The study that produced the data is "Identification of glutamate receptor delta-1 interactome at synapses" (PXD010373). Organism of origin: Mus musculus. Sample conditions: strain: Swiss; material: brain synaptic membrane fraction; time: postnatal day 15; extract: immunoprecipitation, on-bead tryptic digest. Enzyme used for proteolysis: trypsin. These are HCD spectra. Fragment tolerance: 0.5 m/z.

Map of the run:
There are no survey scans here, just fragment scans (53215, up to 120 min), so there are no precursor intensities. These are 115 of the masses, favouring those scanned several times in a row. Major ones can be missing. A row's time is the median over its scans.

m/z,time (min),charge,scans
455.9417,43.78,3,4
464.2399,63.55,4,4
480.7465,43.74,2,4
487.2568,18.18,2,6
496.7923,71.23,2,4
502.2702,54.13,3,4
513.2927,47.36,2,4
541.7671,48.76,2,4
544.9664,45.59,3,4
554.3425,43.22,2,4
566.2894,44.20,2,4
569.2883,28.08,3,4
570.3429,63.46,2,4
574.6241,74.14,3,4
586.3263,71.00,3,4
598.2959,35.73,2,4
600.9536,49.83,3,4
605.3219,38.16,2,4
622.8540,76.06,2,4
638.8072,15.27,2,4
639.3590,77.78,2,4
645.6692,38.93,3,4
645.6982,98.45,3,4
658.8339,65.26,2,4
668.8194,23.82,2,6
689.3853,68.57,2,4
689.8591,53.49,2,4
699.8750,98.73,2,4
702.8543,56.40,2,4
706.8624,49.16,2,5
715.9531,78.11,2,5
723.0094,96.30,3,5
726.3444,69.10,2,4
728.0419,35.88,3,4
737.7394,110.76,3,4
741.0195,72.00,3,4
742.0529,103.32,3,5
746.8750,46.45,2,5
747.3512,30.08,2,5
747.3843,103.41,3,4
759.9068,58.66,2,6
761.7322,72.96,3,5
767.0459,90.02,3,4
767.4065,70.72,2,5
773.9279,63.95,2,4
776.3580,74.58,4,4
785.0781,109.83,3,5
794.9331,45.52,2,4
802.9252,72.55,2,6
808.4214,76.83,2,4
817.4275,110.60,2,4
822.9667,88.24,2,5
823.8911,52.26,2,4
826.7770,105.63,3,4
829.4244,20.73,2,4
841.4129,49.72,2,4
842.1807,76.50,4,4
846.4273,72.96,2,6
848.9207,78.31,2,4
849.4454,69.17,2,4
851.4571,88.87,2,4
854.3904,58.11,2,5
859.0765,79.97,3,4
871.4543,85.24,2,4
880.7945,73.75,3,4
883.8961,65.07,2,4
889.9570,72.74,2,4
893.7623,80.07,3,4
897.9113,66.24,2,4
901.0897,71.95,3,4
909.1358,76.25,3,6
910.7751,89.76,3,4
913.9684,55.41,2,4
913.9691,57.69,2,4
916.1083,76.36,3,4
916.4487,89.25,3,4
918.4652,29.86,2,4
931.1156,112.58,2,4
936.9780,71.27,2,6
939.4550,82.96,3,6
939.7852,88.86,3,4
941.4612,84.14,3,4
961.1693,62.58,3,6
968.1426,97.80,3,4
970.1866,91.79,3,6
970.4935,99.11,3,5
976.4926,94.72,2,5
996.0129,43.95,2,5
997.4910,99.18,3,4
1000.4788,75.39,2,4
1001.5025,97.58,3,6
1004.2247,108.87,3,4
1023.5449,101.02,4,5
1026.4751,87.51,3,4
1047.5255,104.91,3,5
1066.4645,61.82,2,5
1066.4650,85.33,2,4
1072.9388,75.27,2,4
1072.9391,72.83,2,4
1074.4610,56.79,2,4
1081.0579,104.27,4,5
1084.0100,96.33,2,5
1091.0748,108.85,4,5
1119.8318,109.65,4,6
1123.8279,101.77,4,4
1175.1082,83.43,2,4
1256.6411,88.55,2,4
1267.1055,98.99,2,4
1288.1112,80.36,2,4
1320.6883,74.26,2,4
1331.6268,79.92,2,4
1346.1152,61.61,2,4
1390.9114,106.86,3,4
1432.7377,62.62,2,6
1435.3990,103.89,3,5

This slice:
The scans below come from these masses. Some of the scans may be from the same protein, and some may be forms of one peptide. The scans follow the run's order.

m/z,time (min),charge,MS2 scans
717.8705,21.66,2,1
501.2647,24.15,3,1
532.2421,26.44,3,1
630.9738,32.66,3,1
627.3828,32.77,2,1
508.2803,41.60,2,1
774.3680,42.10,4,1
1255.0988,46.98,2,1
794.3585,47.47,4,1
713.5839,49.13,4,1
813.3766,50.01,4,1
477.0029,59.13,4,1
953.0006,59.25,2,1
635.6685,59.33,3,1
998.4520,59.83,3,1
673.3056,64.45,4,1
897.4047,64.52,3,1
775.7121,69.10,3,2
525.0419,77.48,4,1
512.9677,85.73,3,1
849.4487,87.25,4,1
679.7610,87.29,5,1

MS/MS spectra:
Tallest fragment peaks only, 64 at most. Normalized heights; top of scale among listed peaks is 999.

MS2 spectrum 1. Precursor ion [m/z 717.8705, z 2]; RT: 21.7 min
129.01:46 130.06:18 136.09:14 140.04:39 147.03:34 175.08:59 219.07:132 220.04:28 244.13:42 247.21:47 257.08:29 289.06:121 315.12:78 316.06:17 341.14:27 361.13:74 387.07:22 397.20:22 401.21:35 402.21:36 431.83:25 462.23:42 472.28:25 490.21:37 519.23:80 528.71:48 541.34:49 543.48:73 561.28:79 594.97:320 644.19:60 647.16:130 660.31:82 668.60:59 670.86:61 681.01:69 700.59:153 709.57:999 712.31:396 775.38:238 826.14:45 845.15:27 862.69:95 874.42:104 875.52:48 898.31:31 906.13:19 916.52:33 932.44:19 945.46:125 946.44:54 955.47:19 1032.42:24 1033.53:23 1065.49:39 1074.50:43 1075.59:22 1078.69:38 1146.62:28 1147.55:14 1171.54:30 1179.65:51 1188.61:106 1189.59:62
Candidate peptides:
1. FVNEAVKQTENR: confident, 99%
Protein: Rho guanine nucleotide exchange factor 11 (Arhgef11, Q68FM7)
Fragment annotation:
| m/z | ion |
|---|---|
| 175.08 | y1 |
| 289.06 | y2 |
| 519.23 | y4 |
| 647.16 | y5 |
| 775.38 | y6 |
| 874.42 | y7 |
| 945.46 | y8 |
| 1074.50 | y9 |
| 1188.61 | y10 |
| 594.97 | y10(2+) |
| 247.21 | b2 |
| 361.13 | b3 |
| 490.21 | b4 |
| 561.28 | b5 |
| 660.31 | b6 |
| 916.52 | b8 |
| 1146.62 | b10 |
| 401.21 | y3-NH3 |
| 1171.54 | y10-NH3 |
| 472.28 | b4-H2O |
| 219.07 | a2 |
| 462.23 | a4 |
| 875.52 | y7+i |
| 946.44 | y8+i |
| 1075.59 | y9+i |
| 1147.55 | b10+i |
| 1189.59 | y10+i |

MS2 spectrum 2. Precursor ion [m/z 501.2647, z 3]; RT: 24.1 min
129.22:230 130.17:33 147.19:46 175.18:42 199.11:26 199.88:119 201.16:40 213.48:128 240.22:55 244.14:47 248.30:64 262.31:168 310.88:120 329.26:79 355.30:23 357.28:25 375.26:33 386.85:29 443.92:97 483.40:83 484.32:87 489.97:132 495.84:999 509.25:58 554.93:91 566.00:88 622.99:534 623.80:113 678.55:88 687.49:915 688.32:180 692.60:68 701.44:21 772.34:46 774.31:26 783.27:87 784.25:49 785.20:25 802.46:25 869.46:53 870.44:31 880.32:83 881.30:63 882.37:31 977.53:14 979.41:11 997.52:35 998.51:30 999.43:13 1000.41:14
Candidate peptides:
1. KENLMPREELSR: confident, 99%
Protein: Rho guanine nucleotide exchange factor 11 (Arhgef11, Q68FM7)
Fragment annotation:
| m/z | ion |
|---|---|
| 175.18 | y1 |
| 262.31 | y2 |
| 375.26 | y3 |
| 443.92 | y7(2+) |
| 509.25 | y8(2+) |
| 566.00 | y9(2+) |
| 622.99 | y10(2+) |
| 687.49 | y11(2+) |
| 869.46 | b7 |
| 244.14 | y2-H2O |
| 678.55 | y11-H2O(2+) |
| 240.22 | b2-H2O |
| 355.30 | b3-NH3 |
| 870.44 | b7+i |

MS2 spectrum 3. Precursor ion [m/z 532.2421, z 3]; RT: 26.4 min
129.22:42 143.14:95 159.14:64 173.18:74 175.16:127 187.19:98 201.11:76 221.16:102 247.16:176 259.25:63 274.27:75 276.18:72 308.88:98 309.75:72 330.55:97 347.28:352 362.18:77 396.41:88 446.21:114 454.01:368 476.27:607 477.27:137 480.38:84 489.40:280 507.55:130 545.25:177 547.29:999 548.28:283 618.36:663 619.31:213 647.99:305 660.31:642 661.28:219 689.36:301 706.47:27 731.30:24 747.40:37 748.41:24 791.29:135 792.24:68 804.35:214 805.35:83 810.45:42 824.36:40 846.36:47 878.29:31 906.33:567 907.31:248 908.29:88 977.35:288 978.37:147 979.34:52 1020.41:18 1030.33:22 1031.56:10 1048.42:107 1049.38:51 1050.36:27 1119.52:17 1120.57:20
Candidate peptides:
1. SRSDVDMDAAAEATR: confident, 99%
Protein: Rho guanine nucleotide exchange factor 11 (Arhgef11, Q68FM7)
Fragment annotation:
| m/z | ion |
|---|---|
| 175.16 | y1 |
| 276.18 | y2 |
| 347.28 | y3 |
| 476.27 | y4 |
| 547.29 | y5 |
| 274.27 | y5(2+) |
| 618.36 | y6 |
| 689.36 | y7 |
| 804.35 | y8 |
| 446.21 | b4 |
| 545.25 | b5 |
| 330.55 | b6(2+) |
| 791.29 | b7 |
| 396.41 | b7(2+) |
| 906.33 | b8 |
| 454.01 | b8(2+) |
| 977.35 | b9 |
| 489.40 | b9(2+) |
| 1048.42 | b10 |
| 1119.52 | b11 |
| 480.38 | b9-H2O(2+) |
| 1030.33 | b10-H2O |
| 660.31 | b6 or b13(2+) |
| 477.27 | y4+i |
| 548.28 | y5+i |
| 619.31 | y6+i |
| 792.24 | b7+i |
| 805.35 | y8+i |
| 907.31 | b8+i |
| 978.37 | b9+i |
| 1049.38 | b10+i |

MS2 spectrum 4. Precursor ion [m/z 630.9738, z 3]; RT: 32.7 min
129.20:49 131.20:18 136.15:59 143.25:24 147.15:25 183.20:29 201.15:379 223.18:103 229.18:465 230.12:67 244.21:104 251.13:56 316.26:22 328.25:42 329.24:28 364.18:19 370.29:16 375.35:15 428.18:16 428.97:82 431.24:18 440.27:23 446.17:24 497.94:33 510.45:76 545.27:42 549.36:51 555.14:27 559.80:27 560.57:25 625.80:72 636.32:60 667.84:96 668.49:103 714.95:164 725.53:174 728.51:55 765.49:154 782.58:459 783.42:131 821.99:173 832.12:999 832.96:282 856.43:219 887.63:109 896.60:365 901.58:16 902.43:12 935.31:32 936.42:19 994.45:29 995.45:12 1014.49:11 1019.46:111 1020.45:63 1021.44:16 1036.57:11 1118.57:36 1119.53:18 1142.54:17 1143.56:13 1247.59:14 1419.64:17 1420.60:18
Candidate peptides:
1. VEVNDSEVYPTEREPK: confident, 99%
Protein: Rho guanine nucleotide exchange factor 11 (Arhgef11, Q68FM7)
Fragment annotation:
| m/z | ion |
|---|---|
| 147.15 | y1 |
| 244.21 | y2 |
| 856.43 | y7 |
| 428.97 | y7(2+) |
| 1019.46 | y8 |
| 510.45 | y8(2+) |
| 1118.57 | y9 |
| 559.80 | y9(2+) |
| 1247.59 | y10 |
| 667.84 | y11(2+) |
| 725.53 | y12(2+) |
| 782.58 | y13(2+) |
| 832.12 | y14(2+) |
| 555.14 | y14(3+) |
| 896.60 | y15(2+) |
| 229.18 | b2 |
| 328.25 | b3 |
| 129.20 | y1-H2O |
| 887.63 | y15-H2O(2+) |
| 201.15 | a2 |
| 136.15 | imm(Y) |
| 1020.45 | y8+i |
| 1119.53 | y9+i |

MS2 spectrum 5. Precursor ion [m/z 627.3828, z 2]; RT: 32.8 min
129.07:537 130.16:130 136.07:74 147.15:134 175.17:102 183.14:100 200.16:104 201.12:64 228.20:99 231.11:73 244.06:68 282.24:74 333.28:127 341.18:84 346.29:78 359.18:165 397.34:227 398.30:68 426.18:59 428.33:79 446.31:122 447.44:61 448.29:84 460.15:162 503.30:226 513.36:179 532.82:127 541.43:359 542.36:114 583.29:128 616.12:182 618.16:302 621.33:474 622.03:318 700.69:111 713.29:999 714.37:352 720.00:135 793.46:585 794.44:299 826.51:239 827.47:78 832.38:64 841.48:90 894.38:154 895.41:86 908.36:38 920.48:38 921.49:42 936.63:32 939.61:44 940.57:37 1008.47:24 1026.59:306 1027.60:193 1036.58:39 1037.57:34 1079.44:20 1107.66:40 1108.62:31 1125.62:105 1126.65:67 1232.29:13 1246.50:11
Candidate peptides:
1. KVSLLPGGGVGAAK: confident, 99%
Protein: Rho guanine nucleotide exchange factor 11 (Arhgef11, Q68FM7)
Fragment annotation:
| m/z | ion |
|---|---|
| 147.15 | y1 |
| 346.29 | y4 |
| 713.29 | y9 |
| 826.51 | y10 |
| 939.61 | y11 |
| 1026.59 | y12 |
| 1125.62 | y13 |
| 228.20 | b2 |
| 428.33 | b4 |
| 541.43 | b5 |
| 1036.58 | b12 |
| 129.07 | y1-H2O |
| 921.49 | y11-H2O |
| 621.33 | b6-NH3 |
| 513.36 | a5 |
| 200.16 | a2 or y2-H2O |
| 618.16 | p-H2O(2+) |
| 542.36 | b5+i |
| 714.37 | y9+i |
| 827.47 | y10+i |
| 1027.60 | y12+i |
| 1126.65 | y13+i |

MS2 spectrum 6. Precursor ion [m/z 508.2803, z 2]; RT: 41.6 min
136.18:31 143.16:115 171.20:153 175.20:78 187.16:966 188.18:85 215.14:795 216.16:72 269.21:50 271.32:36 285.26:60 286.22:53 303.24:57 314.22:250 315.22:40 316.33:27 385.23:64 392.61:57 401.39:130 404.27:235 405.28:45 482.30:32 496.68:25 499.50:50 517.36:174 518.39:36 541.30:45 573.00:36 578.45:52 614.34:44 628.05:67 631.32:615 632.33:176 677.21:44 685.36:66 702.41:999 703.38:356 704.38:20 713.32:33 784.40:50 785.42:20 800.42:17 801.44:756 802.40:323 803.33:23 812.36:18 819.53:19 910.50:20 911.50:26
Candidate peptides:
1. DVVANLTQR: confident, 99%
Protein: Rho guanine nucleotide exchange factor 11 (Arhgef11, Q68FM7)
Fragment annotation:
| m/z | ion |
|---|---|
| 175.20 | y1 |
| 303.24 | y2 |
| 404.27 | y3 |
| 517.36 | y4 |
| 631.32 | y5 |
| 702.41 | y6 |
| 801.44 | y7 |
| 401.39 | y7(2+) |
| 215.14 | b2 |
| 314.22 | b3 |
| 385.23 | b4 |
| 713.32 | b7 |
| 285.26 | y2-H2O |
| 614.34 | y5-NH3 |
| 784.40 | y7-NH3 |
| 482.30 | b5-NH3 |
| 187.16 | a2 |
| 405.28 | y3+i |
| 518.39 | y4+i |
| 632.33 | y5+i |
| 703.38 | y6+i |
| 785.42 | y7-NH3+i |
| 802.40 | y7+i |

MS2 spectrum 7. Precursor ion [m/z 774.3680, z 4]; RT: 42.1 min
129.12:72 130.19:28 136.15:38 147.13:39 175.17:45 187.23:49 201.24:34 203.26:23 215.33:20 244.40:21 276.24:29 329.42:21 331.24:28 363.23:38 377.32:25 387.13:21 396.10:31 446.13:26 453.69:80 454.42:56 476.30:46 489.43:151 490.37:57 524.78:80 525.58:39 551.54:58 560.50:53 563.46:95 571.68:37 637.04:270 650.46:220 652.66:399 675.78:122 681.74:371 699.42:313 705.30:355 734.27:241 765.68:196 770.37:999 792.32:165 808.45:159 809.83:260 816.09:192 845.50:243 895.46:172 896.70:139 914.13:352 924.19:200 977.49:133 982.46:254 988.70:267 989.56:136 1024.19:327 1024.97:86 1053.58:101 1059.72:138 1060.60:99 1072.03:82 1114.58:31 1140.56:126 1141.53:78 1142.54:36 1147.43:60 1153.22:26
Compared with scan 3, the neutral mass is about 1499.74 Da heavier. Recurring here: that scan's b4, b8(2+), b9, b9(2+), y1 and y2. Moved by the same mass, divided by the ion's charge: scan 3's y5(2+) to 1024.19 (y20(2+) here).
Candidate peptides:
1. SRSDVDMDAAAEATRLHQSASSSASSLSTR: confident, 99%
Protein: Rho guanine nucleotide exchange factor 11 (Arhgef11, Q68FM7)
Fragment annotation:
| m/z | ion |
|---|---|
| 175.17 | y1 |
| 276.24 | y2 |
| 363.23 | y3 |
| 476.30 | y4 |
| 563.46 | y5 |
| 650.46 | y6 |
| 808.45 | y8 |
| 895.46 | y9 |
| 982.46 | y10 |
| 1053.58 | y11 |
| 1140.56 | y12 |
| 924.19 | y18(2+) |
| 988.70 | y19(2+) |
| 1024.19 | y20(2+) |
| 1059.72 | y21(2+) |
| 331.24 | b3 |
| 446.13 | b4 |
| 453.69 | b8(2+) |
| 977.49 | b9 |
| 489.43 | b9(2+) |
| 524.78 | b10(2+) |
| 560.50 | b11(2+) |
| 845.50 | b16(2+) |
| 914.13 | b17(2+) |
| 652.66 | b18(3+) |
| 681.74 | b19(3+) |
| 705.30 | b20(3+) |
| 734.27 | b21(3+) |
| 792.32 | b23(3+) |
| 816.09 | b24(3+) |
| 1141.53 | y12+i |

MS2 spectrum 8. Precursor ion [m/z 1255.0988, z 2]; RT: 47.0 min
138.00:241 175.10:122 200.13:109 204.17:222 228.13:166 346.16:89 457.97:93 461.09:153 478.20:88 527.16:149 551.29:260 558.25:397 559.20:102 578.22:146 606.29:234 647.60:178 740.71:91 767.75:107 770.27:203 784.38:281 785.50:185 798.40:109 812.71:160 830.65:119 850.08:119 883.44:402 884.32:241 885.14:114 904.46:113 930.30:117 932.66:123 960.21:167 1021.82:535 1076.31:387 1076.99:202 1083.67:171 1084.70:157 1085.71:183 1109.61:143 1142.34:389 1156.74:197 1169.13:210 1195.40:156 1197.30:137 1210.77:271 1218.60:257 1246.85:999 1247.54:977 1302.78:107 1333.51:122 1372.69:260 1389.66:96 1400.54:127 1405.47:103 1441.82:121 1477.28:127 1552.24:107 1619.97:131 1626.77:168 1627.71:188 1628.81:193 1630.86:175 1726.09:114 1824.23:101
Candidate peptides:
1. NIIQHFENSHQYDVPEPGTQR: confident, 98%
Protein: Rho guanine nucleotide exchange factor 11 (Arhgef11, Q68FM7)
Fragment annotation:
| m/z | ion |
|---|---|
| 175.10 | y1 |
| 461.09 | y4 |
| 558.25 | y5 |
| 784.38 | y7 |
| 883.44 | y8 |
| 1627.71 | y14 |
| 228.13 | b2 |
| 606.29 | b5 |
| 1626.77 | b13 |
| 200.13 | a2 |
| 578.22 | a5 |
| 559.20 | y5+i |
| 785.50 | y7+i |
| 884.32 | y8+i |
| 1628.81 | y14+i |

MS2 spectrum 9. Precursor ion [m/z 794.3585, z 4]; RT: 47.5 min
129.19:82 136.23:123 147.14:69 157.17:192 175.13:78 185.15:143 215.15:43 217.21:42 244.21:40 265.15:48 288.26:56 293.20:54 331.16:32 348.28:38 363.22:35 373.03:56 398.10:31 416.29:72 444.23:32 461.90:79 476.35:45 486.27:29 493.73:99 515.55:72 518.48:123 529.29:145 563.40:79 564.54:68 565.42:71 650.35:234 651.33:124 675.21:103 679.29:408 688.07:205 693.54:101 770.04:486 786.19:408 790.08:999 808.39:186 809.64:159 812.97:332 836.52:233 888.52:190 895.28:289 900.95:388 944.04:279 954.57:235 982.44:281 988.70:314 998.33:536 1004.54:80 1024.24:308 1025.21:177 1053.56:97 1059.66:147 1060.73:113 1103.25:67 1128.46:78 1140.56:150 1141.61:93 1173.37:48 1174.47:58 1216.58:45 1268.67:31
Relative to scan 7, the neutral mass is about 79.96 Da heavier. Recurring here: scan 7's y8, y9, y10, y11, y12, y19(2+), y20(2+) and y21(2+). Shifted by that mass, divided by the ion's charge: that scan's b8(2+) to 493.73, b9(2+) to 529.29, b18(3+) to 679.29.
Candidate peptides:
1. SRS[+79.9663]DVDMDAAAEATRLHQSASSSASSLSTR: tentative, 55%
2. S[+79.9663]RSDVDMDAAAEATRLHQSASSSASSLSTR: doubtful, 25%
The peaks do not settle the modification site.
Protein: Rho guanine nucleotide exchange factor 11 (Arhgef11, Q68FM7)
Fragment annotation, taking the likeliest candidate:
| m/z | ion |
|---|---|
| 175.13 | y1 |
| 363.22 | y3 |
| 476.35 | y4 |
| 563.40 | y5 |
| 650.35 | y6 |
| 808.39 | y8 |
| 895.28 | y9 |
| 982.44 | y10 |
| 1053.56 | y11 |
| 1140.56 | y12 |
| 1268.67 | y13 |
| 888.52 | y17(2+) |
| 988.70 | y19(2+) |
| 1024.24 | y20(2+) |
| 1059.66 | y21(2+) |
| 244.21 | b2 |
| 493.73 | b8(2+) |
| 529.29 | b9(2+) |
| 1128.46 | b10 |
| 679.29 | b18(3+) |
| 515.55 | b10-H3PO4(2+) |
| 836.52 | b16-H3PO4(2+) |
| 786.19 | b23-H3PO4(3+) |
| 157.17 | b3-H3PO4(2+) or y1-H2O |
| 770.04 | p-H3PO4(4+) |
| 790.08 | p-H2O(4+) |
| 1141.61 | y12+i |

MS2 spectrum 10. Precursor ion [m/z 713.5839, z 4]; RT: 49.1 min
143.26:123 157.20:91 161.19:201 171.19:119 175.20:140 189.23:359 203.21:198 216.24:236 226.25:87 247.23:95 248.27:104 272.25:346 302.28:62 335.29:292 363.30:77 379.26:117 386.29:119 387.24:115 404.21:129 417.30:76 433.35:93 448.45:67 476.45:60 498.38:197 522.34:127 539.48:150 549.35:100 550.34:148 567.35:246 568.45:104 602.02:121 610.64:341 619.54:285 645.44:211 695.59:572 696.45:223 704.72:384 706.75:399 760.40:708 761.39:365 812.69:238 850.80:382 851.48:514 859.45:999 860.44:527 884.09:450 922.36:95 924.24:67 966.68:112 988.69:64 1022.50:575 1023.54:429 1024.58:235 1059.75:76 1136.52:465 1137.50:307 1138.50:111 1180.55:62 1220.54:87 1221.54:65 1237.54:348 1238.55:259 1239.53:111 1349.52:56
Compared with scan 7, the neutral mass is about 243.14 Da lighter. Shared peaks include scan 7's y1, y3, y4, y18(2+), y19(2+) and y21(2+). Shifted by that mass: that scan's b4 to 203.21 (b2 here).
Candidate peptides:
1. SDVDMDAAAEATRLHQSASSSASSLSTR: confident, 99%
Protein: Rho guanine nucleotide exchange factor 11 (Arhgef11, Q68FM7)
Fragment annotation:
| m/z | ion |
|---|---|
| 175.20 | y1 |
| 363.30 | y3 |
| 476.45 | y4 |
| 448.45 | y9(2+) |
| 924.24 | y18(2+) |
| 988.69 | y19(2+) |
| 1059.75 | y21(2+) |
| 706.75 | y21(3+) |
| 812.69 | y24(3+) |
| 850.80 | y25(3+) |
| 884.09 | y26(3+) |
| 922.36 | y27(3+) |
| 203.21 | b2 |
| 302.28 | b3 |
| 417.30 | b4 |
| 1022.50 | b20(2+) |
| 859.45 | b26(3+) |
| 157.20 | y1-H2O |

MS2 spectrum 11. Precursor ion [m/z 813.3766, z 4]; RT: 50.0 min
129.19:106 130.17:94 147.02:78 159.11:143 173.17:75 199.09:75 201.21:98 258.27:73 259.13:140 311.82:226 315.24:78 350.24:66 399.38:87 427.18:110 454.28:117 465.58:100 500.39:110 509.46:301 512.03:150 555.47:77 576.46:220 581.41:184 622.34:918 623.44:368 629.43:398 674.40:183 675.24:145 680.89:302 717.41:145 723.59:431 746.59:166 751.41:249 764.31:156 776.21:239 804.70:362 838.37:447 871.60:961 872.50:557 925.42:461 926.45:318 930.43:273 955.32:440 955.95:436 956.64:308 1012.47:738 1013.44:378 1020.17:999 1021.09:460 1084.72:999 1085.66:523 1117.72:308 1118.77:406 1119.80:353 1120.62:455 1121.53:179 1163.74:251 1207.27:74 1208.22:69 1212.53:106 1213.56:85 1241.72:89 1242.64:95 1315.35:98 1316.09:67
Candidate peptides:
1. TRNSGIWDSPELDRNPAEEASSSEPAGSYK: confident, 99%
Protein: Rho guanine nucleotide exchange factor 11 (Arhgef11, Q68FM7)
Fragment annotation:
| m/z | ion |
|---|---|
| 147.02 | y1 |
| 199.09 | y3(2+) |
| 454.28 | y4 |
| 622.34 | y6 |
| 311.82 | y6(2+) |
| 751.41 | y7 |
| 838.37 | y8 |
| 925.42 | y9 |
| 1012.47 | y10 |
| 1212.53 | y12 |
| 1117.72 | y21(2+) |
| 258.27 | b2 |
| 259.13 | b5(2+) |
| 629.43 | b6 |
| 315.24 | b6(2+) |
| 930.43 | b8 |
| 509.46 | b9(2+) |
| 871.60 | b15(2+) |
| 581.41 | b15(3+) |
| 955.32 | b17(2+) |
| 1020.17 | b18(2+) |
| 1084.72 | b19(2+) |
| 723.59 | b19(3+) |
| 1163.74 | b21(2+) |
| 776.21 | b21(3+) |
| 1207.27 | b22(2+) |
| 1315.35 | b24(2+) |
| 129.19 | y1-H2O |
| 746.59 | y15-H2O(2+) |
| 1241.72 | b23-H2O(2+) |
| 159.11 | imm(W) |
| 623.44 | y6+i |
| 926.45 | y9+i |
| 1013.44 | y10+i |
| 1213.56 | y12+i |

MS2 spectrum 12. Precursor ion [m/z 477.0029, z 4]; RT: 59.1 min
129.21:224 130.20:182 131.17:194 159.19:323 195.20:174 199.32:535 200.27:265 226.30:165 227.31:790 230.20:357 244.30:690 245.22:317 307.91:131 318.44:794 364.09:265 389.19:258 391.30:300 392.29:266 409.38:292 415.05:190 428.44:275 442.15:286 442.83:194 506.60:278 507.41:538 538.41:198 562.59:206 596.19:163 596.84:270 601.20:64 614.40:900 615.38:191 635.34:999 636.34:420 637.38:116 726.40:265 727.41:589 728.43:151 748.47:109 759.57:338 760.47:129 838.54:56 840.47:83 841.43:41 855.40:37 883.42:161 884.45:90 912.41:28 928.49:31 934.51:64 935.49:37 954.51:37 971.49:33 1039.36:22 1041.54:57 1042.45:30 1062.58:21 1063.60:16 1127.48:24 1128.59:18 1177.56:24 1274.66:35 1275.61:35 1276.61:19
Candidate peptides:
1. TQSAPDKDKWLPFFPK: confident, 99%
Protein: Rho guanine nucleotide exchange factor 11 (Arhgef11, Q68FM7)
Fragment annotation:
| m/z | ion |
|---|---|
| 244.30 | y2 |
| 391.30 | y3 |
| 538.41 | y4 |
| 635.34 | y5 |
| 318.44 | y5(2+) |
| 748.47 | y6 |
| 934.51 | y7 |
| 1062.58 | y8 |
| 1177.56 | y9 |
| 759.57 | y12(2+) |
| 838.54 | y14(2+) |
| 230.20 | b2 |
| 971.49 | b9 |
| 129.21 | y1-H2O |
| 226.30 | y2-H2O |
| 954.51 | b9-NH3 |
| 159.19 | imm(W) |
| 636.34 | y5+i |
| 935.49 | y7+i |
| 1063.60 | y8+i |

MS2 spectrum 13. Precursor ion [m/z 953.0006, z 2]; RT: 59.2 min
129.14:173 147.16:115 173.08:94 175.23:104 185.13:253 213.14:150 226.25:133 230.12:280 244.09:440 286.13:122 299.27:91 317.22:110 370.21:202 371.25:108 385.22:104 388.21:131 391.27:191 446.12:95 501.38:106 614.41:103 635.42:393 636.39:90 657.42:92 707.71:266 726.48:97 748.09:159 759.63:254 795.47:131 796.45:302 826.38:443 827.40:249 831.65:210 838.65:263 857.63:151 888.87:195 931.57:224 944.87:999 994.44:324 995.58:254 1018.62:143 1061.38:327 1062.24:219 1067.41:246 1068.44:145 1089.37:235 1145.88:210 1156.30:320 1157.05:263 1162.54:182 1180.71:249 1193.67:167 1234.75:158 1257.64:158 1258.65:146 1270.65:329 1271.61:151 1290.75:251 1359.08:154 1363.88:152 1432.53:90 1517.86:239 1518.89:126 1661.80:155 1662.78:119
Same neutral mass as scan 12, in a different charge state and at about the same time. Recurring here: scan 12's b2, y2, y3, y5, y12(2+) and y14(2+).
Candidate peptides:
1. TQSAPDKDKWLPFFPK: confident, 99%
Protein: Rho guanine nucleotide exchange factor 11 (Arhgef11, Q68FM7)
Fragment annotation:
| m/z | ion |
|---|---|
| 147.16 | y1 |
| 244.09 | y2 |
| 391.27 | y3 |
| 635.42 | y5 |
| 1517.86 | y12 |
| 759.63 | y12(2+) |
| 838.65 | y14(2+) |
| 230.12 | b2 |
| 317.22 | b3 |
| 388.21 | b4 |
| 1270.65 | b11 |
| 1661.80 | b14 |
| 831.65 | b14(2+) |
| 129.14 | y1-H2O |
| 226.25 | y2-H2O |
| 213.14 | b2-NH3 |
| 299.27 | b3-H2O |
| 370.21 | b4-H2O |
| 826.38 | b8-NH3 |
| 944.87 | p-NH3(2+) |
| 636.39 | y5+i |
| 827.40 | b8-NH3+i |
| 1271.61 | b11+i |
| 1518.89 | y12+i |
| 1662.78 | b14+i |

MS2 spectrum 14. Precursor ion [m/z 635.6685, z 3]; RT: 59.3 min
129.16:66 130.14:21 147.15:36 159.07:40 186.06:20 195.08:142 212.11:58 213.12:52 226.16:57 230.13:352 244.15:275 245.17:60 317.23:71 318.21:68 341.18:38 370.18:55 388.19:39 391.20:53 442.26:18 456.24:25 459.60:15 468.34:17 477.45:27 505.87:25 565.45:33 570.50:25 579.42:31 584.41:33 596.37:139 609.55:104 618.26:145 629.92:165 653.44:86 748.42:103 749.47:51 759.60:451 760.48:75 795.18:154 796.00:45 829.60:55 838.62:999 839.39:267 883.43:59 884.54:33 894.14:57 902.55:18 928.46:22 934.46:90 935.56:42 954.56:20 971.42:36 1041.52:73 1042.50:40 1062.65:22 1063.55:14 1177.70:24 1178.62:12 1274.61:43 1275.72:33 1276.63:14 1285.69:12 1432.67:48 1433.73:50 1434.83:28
The same neutral mass as scan 12, in a different charge state and at about the same time. The peaks in common include scan 12's y2, y3, y6, y7, y8, y9, y12(2+) and y14(2+).
Candidate peptides:
1. TQSAPDKDKWLPFFPK: confident, 99%
Protein: Rho guanine nucleotide exchange factor 11 (Arhgef11, Q68FM7)
Fragment annotation:
| m/z | ion |
|---|---|
| 147.15 | y1 |
| 244.15 | y2 |
| 391.20 | y3 |
| 748.42 | y6 |
| 934.46 | y7 |
| 1062.65 | y8 |
| 1177.70 | y9 |
| 653.44 | y10(2+) |
| 759.60 | y12(2+) |
| 795.18 | y13(2+) |
| 838.62 | y14(2+) |
| 230.13 | b2 |
| 317.23 | b3 |
| 388.19 | b4 |
| 971.42 | b9 |
| 579.42 | b10(2+) |
| 129.16 | y1-H2O |
| 226.16 | y2-H2O |
| 618.26 | y5-NH3 |
| 212.11 | b2-H2O |
| 370.18 | b4-H2O |
| 596.37 | y15-H2O(3+) or y15-NH3(3+) |
| 629.92 | p-H2O(3+) |
| 159.07 | imm(W) |
| 749.47 | y6+i |
| 935.56 | y7+i |
| 1063.55 | y8+i |
| 1178.62 | y9+i |

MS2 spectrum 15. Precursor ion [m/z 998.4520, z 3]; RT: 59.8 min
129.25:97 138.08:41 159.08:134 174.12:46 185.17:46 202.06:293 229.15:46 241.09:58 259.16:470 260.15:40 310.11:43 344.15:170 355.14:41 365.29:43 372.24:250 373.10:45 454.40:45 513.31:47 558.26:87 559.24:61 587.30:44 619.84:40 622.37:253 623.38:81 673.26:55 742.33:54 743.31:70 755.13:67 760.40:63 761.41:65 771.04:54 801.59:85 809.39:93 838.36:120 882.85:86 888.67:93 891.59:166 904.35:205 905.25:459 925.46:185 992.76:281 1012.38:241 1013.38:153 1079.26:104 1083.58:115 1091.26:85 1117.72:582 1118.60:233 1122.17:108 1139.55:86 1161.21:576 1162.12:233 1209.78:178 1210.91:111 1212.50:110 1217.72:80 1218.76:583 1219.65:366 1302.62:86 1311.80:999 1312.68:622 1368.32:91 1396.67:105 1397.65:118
Against scan 11, the neutral mass is about 257.14 Da lighter. Shared peaks include scan 11's y4, y6, y8, y9, y10, y12 and y21(2+). Moved by the same mass, divided by the ion's charge: that scan's b6 to 372.24 (b4 here), b8 to 673.26 (b6 here), b18(2+) to 891.59 (b16(2+) here).
Candidate peptides:
1. NSGIWDSPELDRNPAEEASSSEPAGSYK: confident, 99%
Protein: Rho guanine nucleotide exchange factor 11 (Arhgef11, Q68FM7)
Fragment annotation:
| m/z | ion |
|---|---|
| 310.11 | y2 |
| 454.40 | y4 |
| 622.37 | y6 |
| 838.36 | y8 |
| 925.46 | y9 |
| 1012.38 | y10 |
| 1083.58 | y11 |
| 1212.50 | y12 |
| 1117.72 | y21(2+) |
| 1161.21 | y22(2+) |
| 1218.76 | y23(2+) |
| 1311.80 | y24(2+) |
| 1368.32 | y25(2+) |
| 1396.67 | y26(2+) |
| 202.06 | b2 |
| 259.16 | b3 |
| 372.24 | b4 |
| 558.26 | b5 |
| 673.26 | b6 |
| 760.40 | b7 |
| 891.59 | b16(2+) |
| 1122.17 | b21(2+) |
| 1209.78 | y23-H2O(2+) |
| 1302.62 | y24-H2O(2+) |
| 185.17 | b2-NH3 |
| 241.09 | b3-H2O |
| 355.14 | b4-NH3 |
| 742.33 | b7-H2O |
| 743.31 | b7-NH3 |
| 174.12 | a2 |
| 992.76 | p-H2O(3+) |
| 159.08 | imm(W) |
| 373.10 | b4+i |
| 623.38 | y6+i |
| 1013.38 | y10+i |

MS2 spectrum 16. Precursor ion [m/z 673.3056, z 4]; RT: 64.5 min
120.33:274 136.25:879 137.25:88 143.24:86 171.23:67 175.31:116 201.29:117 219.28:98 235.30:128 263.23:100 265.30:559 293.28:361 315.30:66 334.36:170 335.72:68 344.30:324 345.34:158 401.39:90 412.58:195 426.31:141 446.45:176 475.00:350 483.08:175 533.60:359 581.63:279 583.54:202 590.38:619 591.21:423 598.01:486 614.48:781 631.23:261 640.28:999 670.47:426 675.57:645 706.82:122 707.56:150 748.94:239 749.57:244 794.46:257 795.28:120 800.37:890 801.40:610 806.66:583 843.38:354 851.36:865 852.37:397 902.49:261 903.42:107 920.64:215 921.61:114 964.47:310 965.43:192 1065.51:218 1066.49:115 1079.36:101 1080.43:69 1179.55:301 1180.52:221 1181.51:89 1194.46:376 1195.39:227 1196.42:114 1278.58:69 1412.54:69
Candidate peptides:
1. YEEDRSAPMDFAVNTYMSHTGIR: confident, 99%
Protein: Rho guanine nucleotide exchange factor 11 (Arhgef11, Q68FM7)
Fragment annotation:
| m/z | ion |
|---|---|
| 670.47 | y6 |
| 335.72 | y6(2+) |
| 801.40 | y7 |
| 401.39 | y7(2+) |
| 964.47 | y8 |
| 1065.51 | y9 |
| 1179.55 | y10 |
| 590.38 | y10(2+) |
| 1278.58 | y11 |
| 640.28 | y11(2+) |
| 675.57 | y12(2+) |
| 748.94 | y13(2+) |
| 806.66 | y14(2+) |
| 581.63 | y15(3+) |
| 920.64 | y16(2+) |
| 800.37 | y21(3+) |
| 843.38 | y22(3+) |
| 851.36 | b7 |
| 426.31 | b7(2+) |
| 475.00 | b8(2+) |
| 1079.36 | b9 |
| 1194.46 | b10 |
| 598.01 | b10(2+) |
| 1412.54 | b12 |
| 706.82 | b12(2+) |
| 852.37 | b7+i |
| 965.43 | y8+i |
| 1066.49 | y9+i |
| 1080.43 | b9+i |
| 1180.52 | y10+i |
| 1195.39 | b10+i |

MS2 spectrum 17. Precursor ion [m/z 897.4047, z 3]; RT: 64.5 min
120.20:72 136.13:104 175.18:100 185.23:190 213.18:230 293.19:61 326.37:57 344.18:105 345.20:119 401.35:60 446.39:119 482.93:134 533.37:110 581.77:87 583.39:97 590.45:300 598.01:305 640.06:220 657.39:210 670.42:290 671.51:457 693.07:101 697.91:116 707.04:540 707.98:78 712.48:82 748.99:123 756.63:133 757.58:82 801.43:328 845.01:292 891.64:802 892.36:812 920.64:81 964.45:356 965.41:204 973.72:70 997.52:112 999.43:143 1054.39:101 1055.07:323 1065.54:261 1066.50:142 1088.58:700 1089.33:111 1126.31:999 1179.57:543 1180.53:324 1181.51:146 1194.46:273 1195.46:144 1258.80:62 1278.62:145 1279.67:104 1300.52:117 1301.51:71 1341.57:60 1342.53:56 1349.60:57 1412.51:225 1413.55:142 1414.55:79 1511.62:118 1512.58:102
The same neutral mass as scan 16, in a different charge state and at about the same time. Shared peaks include scan 16's y8, y9, y10, y10(2+), y11, y11(2+), y13(2+) and y16(2+).
Candidate peptides:
1. YEEDRSAPMDFAVNTYMSHTGIR: confident, 99%
Protein: Rho guanine nucleotide exchange factor 11 (Arhgef11, Q68FM7)
Fragment annotation:
| m/z | ion |
|---|---|
| 175.18 | y1 |
| 345.20 | y3 |
| 446.39 | y4 |
| 583.39 | y5 |
| 670.42 | y6 |
| 801.43 | y7 |
| 401.35 | y7(2+) |
| 964.45 | y8 |
| 482.93 | y8(2+) |
| 1065.54 | y9 |
| 533.37 | y9(2+) |
| 1179.57 | y10 |
| 590.45 | y10(2+) |
| 1278.62 | y11 |
| 640.06 | y11(2+) |
| 1349.60 | y12 |
| 748.99 | y13(2+) |
| 920.64 | y16(2+) |
| 999.43 | y18(2+) |
| 293.19 | b2 |
| 1194.46 | b10 |
| 598.01 | b10(2+) |
| 1341.57 | b11 |
| 671.51 | b11(2+) |
| 1412.51 | b12 |
| 707.04 | b12(2+) |
| 1511.62 | b13 |
| 756.63 | b13(2+) |
| 1054.39 | b18(2+) |
| 1258.80 | b22(2+) |
| 697.91 | b12-H2O(2+) |
| 891.64 | p-H2O(3+) |
| 120.20 | imm(F) |
| 136.13 | imm(Y) |
| 965.41 | y8+i |
| 1066.50 | y9+i |
| 1180.53 | y10+i |
| 1195.46 | b10+i |
| 1279.67 | y11+i |
| 1342.53 | b11+i |
| 1413.55 | b12+i |
| 1512.58 | b13+i |

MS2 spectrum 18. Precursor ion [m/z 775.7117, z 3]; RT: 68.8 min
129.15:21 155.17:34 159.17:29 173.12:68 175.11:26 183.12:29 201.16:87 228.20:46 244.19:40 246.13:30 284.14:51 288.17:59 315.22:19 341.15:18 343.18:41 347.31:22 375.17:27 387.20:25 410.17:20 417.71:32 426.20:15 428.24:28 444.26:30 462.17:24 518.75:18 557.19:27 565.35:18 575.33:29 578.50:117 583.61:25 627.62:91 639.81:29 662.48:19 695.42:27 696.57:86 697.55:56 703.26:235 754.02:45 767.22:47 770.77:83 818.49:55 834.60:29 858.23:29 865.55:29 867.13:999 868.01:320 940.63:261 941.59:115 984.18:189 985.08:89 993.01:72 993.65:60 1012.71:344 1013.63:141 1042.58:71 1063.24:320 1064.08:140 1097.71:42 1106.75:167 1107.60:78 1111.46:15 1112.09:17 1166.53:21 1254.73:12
Candidate peptides:
1. LSTGSFPEDLLESDSSRSEIR: confident, 99%
Protein: Rho guanine nucleotide exchange factor 11 (Arhgef11, Q68FM7)
Fragment annotation:
| m/z | ion |
|---|---|
| 175.11 | y1 |
| 288.17 | y2 |
| 834.60 | y7 |
| 417.71 | y7(2+) |
| 583.61 | y10(2+) |
| 639.81 | y11(2+) |
| 696.57 | y12(2+) |
| 754.02 | y13(2+) |
| 818.49 | y14(2+) |
| 867.13 | y15(2+) |
| 578.50 | y15(3+) |
| 940.63 | y16(2+) |
| 627.62 | y16(3+) |
| 984.18 | y17(2+) |
| 1012.71 | y18(2+) |
| 1063.24 | y19(2+) |
| 1106.75 | y20(2+) |
| 201.16 | b2 |
| 703.26 | y19-H2O(3+) |
| 183.12 | b2-H2O |
| 284.14 | b3-H2O |
| 428.24 | b5-H2O |
| 575.33 | b6-H2O |
| 173.12 | a2 |

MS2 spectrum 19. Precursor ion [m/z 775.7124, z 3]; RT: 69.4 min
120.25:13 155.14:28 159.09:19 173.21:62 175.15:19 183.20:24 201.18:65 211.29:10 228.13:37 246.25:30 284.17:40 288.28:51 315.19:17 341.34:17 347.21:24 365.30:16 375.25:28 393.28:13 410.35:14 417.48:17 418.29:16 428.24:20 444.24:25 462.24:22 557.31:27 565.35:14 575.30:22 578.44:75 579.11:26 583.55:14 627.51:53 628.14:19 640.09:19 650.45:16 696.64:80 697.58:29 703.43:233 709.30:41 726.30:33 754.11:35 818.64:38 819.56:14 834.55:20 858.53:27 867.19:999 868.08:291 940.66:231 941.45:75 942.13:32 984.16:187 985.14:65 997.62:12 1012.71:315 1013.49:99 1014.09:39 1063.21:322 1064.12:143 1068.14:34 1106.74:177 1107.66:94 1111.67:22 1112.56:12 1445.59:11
The same precursor as scan 18. The peaks in common include scan 18's y15(2+), y15(3+), y16(2+), y16(3+), y17(2+), y18(2+), y19(2+) and y20(2+).
Candidate peptides:
1. LSTGSFPEDLLESDSSRSEIR: confident, 99%
Protein: Rho guanine nucleotide exchange factor 11 (Arhgef11, Q68FM7)
Fragment annotation:
| m/z | ion |
|---|---|
| 288.28 | y2 |
| 834.55 | y7 |
| 696.64 | y12(2+) |
| 754.11 | y13(2+) |
| 818.64 | y14(2+) |
| 867.19 | y15(2+) |
| 578.44 | y15(3+) |
| 940.66 | y16(2+) |
| 627.51 | y16(3+) |
| 984.16 | y17(2+) |
| 1012.71 | y18(2+) |
| 1063.21 | y19(2+) |
| 709.30 | y19(3+) |
| 1106.74 | y20(2+) |
| 201.18 | b2 |
| 183.20 | b2-H2O |
| 284.17 | b3-H2O |
| 428.24 | b5-H2O |
| 575.30 | b6-H2O |
| 173.21 | a2 |
| 703.43 | y19-H2O(3+) or y19-NH3(3+) |

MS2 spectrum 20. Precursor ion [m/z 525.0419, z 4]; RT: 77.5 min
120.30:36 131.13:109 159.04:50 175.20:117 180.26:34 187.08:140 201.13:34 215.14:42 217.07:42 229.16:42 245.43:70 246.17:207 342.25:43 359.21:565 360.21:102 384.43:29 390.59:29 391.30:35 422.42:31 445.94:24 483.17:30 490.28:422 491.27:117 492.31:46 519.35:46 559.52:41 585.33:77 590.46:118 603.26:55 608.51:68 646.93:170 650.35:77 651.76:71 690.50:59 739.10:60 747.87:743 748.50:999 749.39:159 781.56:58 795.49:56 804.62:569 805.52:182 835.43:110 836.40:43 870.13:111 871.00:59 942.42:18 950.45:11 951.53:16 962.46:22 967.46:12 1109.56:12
Candidate peptides:
1. LREEGPIIRDISDLMLAR: confident, 99%
Protein: Rho guanine nucleotide exchange factor 11 (Arhgef11, Q68FM7)
Fragment annotation:
| m/z | ion |
|---|---|
| 175.20 | y1 |
| 246.17 | y2 |
| 359.21 | y3 |
| 180.26 | y3(2+) |
| 490.28 | y4 |
| 603.26 | y5 |
| 795.49 | b7 |
| 590.46 | b10(2+) |
| 646.93 | b11(2+) |
| 690.50 | b12(2+) |
| 747.87 | b13(2+) |
| 804.62 | b14(2+) |
| 870.13 | b15(2+) |
| 229.16 | y2-NH3 |
| 342.25 | y3-NH3 |
| 739.10 | b13-H2O(2+) |
| 360.21 | y3+i |
| 491.27 | y4+i |

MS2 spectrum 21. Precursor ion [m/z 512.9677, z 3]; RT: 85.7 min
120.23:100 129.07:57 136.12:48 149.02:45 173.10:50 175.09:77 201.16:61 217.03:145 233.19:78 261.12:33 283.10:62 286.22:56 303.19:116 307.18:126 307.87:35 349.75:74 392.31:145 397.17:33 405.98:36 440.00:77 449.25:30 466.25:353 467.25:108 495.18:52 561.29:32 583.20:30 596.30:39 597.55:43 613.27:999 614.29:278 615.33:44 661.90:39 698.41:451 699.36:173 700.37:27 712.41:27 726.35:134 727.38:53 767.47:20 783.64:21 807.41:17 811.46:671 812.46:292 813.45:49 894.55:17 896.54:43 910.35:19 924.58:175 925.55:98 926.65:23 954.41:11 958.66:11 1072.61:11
Candidate peptides:
1. TLRVLDLIFYQR: confident, 99%
Protein: Rho guanine nucleotide exchange factor 11 (Arhgef11, Q68FM7)
Fragment annotation:
| m/z | ion |
|---|---|
| 175.09 | y1 |
| 303.19 | y2 |
| 466.25 | y3 |
| 613.27 | y4 |
| 307.18 | y4(2+) |
| 726.35 | y5 |
| 954.41 | y7 |
| 661.90 | y10(2+) |
| 698.41 | b6 |
| 349.75 | b6(2+) |
| 811.46 | b7 |
| 924.58 | b8 |
| 286.22 | y2-NH3 |
| 449.25 | y3-NH3 |
| 596.30 | y4-NH3 |
| 120.23 | imm(F) |
| 136.12 | imm(Y) |
| 467.25 | y3+i |
| 614.29 | y4+i |
| 699.36 | b6+i |
| 727.38 | y5+i |
| 812.46 | b7+i |
| 925.55 | b8+i |

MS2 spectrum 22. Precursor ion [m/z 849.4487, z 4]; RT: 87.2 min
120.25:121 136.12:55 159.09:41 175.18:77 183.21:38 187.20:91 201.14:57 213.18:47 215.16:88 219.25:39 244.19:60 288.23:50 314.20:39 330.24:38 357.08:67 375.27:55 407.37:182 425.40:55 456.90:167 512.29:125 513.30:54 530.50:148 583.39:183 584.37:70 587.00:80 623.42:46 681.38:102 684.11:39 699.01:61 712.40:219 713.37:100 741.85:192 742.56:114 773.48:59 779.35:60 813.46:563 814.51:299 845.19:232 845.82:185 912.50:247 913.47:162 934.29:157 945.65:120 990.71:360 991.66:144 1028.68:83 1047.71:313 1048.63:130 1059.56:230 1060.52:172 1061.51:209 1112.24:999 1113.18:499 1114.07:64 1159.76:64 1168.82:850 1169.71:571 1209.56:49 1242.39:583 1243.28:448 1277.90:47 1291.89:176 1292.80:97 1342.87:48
Relative to scan 6, this peptide measures about 2379.22 Da heavier. Shared peaks include scan 6's b2, b3 and y1.
Candidate peptides:
1. DVVANLTQREIDRQEVINELFVTEASHLR: confident, 99%
Protein: Rho guanine nucleotide exchange factor 11 (Arhgef11, Q68FM7)
Fragment annotation:
| m/z | ion |
|---|---|
| 175.18 | y1 |
| 288.23 | y2 |
| 425.40 | y3 |
| 213.18 | y3(2+) |
| 512.29 | y4 |
| 583.39 | y5 |
| 712.40 | y6 |
| 813.46 | y7 |
| 912.50 | y8 |
| 456.90 | y8(2+) |
| 1059.56 | y9 |
| 530.50 | y9(2+) |
| 681.38 | y17(3+) |
| 1277.90 | y21(2+) |
| 215.16 | b2 |
| 314.20 | b3 |
| 990.71 | b17(2+) |
| 1047.71 | b18(2+) |
| 1112.24 | b19(2+) |
| 741.85 | b19(3+) |
| 1168.82 | b20(2+) |
| 1242.39 | b21(2+) |
| 1291.89 | b22(2+) |
| 1159.76 | b20-H2O(2+) |
| 187.20 | a2 |
| 407.37 | y7(2+) or y3-H2O |
| 934.29 | b16(2+) or y16-H2O(2+) |
| 845.19 | p-H2O(4+) |
| 120.25 | imm(F) |
| 513.30 | y4+i |
| 913.47 | y8+i |
| 1060.52 | y9+i |

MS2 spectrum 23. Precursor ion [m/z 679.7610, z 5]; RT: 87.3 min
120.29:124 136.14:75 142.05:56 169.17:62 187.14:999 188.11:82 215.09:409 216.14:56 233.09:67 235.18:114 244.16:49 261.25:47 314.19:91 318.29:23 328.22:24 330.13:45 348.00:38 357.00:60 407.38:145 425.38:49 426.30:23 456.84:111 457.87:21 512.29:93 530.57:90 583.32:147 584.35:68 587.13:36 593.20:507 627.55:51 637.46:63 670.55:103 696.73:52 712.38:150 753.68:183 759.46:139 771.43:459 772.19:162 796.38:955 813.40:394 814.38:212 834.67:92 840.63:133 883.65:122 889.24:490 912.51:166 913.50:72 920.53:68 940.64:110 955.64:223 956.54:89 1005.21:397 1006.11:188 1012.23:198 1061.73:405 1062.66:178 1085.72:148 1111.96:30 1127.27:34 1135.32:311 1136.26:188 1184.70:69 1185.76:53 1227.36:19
The same neutral mass as scan 22, at another charge and at about the same time. Shared peaks include scan 22's y3, y4, y5, y6, y7, y8, y8(2+) and y9(2+).
Candidate peptides:
1. DVVANLTQREIDRQEVINELFVTEASHLR: fairly confident, 90%
Protein: Rho guanine nucleotide exchange factor 11 (Arhgef11, Q68FM7)
Fragment annotation:
| m/z | ion |
|---|---|
| 425.38 | y3 |
| 512.29 | y4 |
| 583.32 | y5 |
| 712.38 | y6 |
| 813.40 | y7 |
| 407.38 | y7(2+) |
| 912.51 | y8 |
| 456.84 | y8(2+) |
| 530.57 | y9(2+) |
| 1135.32 | y19(2+) |
| 215.09 | b2 |
| 314.19 | b3 |
| 1111.96 | b19(2+) |
| 796.38 | y7-NH3 |
| 1012.23 | y17-H2O(2+) |
| 187.14 | a2 |
| 913.50 | y8+i |

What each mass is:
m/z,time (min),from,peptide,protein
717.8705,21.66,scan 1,FVNEAVKQTENR,Arhgef11
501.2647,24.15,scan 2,KENLMPREELSR,Arhgef11
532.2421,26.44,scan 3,SRSDVDMDAAAEATR,Arhgef11
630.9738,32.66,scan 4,VEVNDSEVYPTEREPK,Arhgef11
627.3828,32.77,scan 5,KVSLLPGGGVGAAK,Arhgef11
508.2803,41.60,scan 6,DVVANLTQR,Arhgef11
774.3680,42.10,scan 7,SRSDVDMDAAAEATRLHQSASSSASSLSTR,Arhgef11
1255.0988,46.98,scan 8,NIIQHFENSHQYDVPEPGTQR,Arhgef11
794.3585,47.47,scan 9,SRS[+79.9663]DVDMDAAAEATRLHQSASSSASSLSTR (site uncertain),Arhgef11
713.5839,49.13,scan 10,SDVDMDAAAEATRLHQSASSSASSLSTR,Arhgef11
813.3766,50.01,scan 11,TRNSGIWDSPELDRNPAEEASSSEPAGSYK,Arhgef11
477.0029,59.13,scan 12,TQSAPDKDKWLPFFPK,Arhgef11
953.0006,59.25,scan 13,TQSAPDKDKWLPFFPK,Arhgef11
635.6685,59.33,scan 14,TQSAPDKDKWLPFFPK,Arhgef11
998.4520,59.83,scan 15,NSGIWDSPELDRNPAEEASSSEPAGSYK,Arhgef11
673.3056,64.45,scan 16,YEEDRSAPMDFAVNTYMSHTGIR,Arhgef11
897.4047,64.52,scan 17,YEEDRSAPMDFAVNTYMSHTGIR,Arhgef11
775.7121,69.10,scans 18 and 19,LSTGSFPEDLLESDSSRSEIR,Arhgef11
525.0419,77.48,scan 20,LREEGPIIRDISDLMLAR,Arhgef11
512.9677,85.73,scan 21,TLRVLDLIFYQR,Arhgef11
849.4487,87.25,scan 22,DVVANLTQREIDRQEVINELFVTEASHLR,Arhgef11
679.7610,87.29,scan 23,DVVANLTQREIDRQEVINELFVTEASHLR,Arhgef11

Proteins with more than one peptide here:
- Scans 1, 2, 3, 4, 5, 6, 7, 8, 9, 10, 11, 12, 13, 14, 15, 16, 17, 18, 19, 20, 21, 22 and 23: 17 peptides of Rho guanine nucleotide exchange factor 11 (Arhgef11, Q68FM7). These scans cover residues 504-526, 539-554, 597-638, 663-692, 753-793, 796-807, 829-846, 949-960, 1142-1157, 1318-1347 and 1351-1364 of its 1552 residues.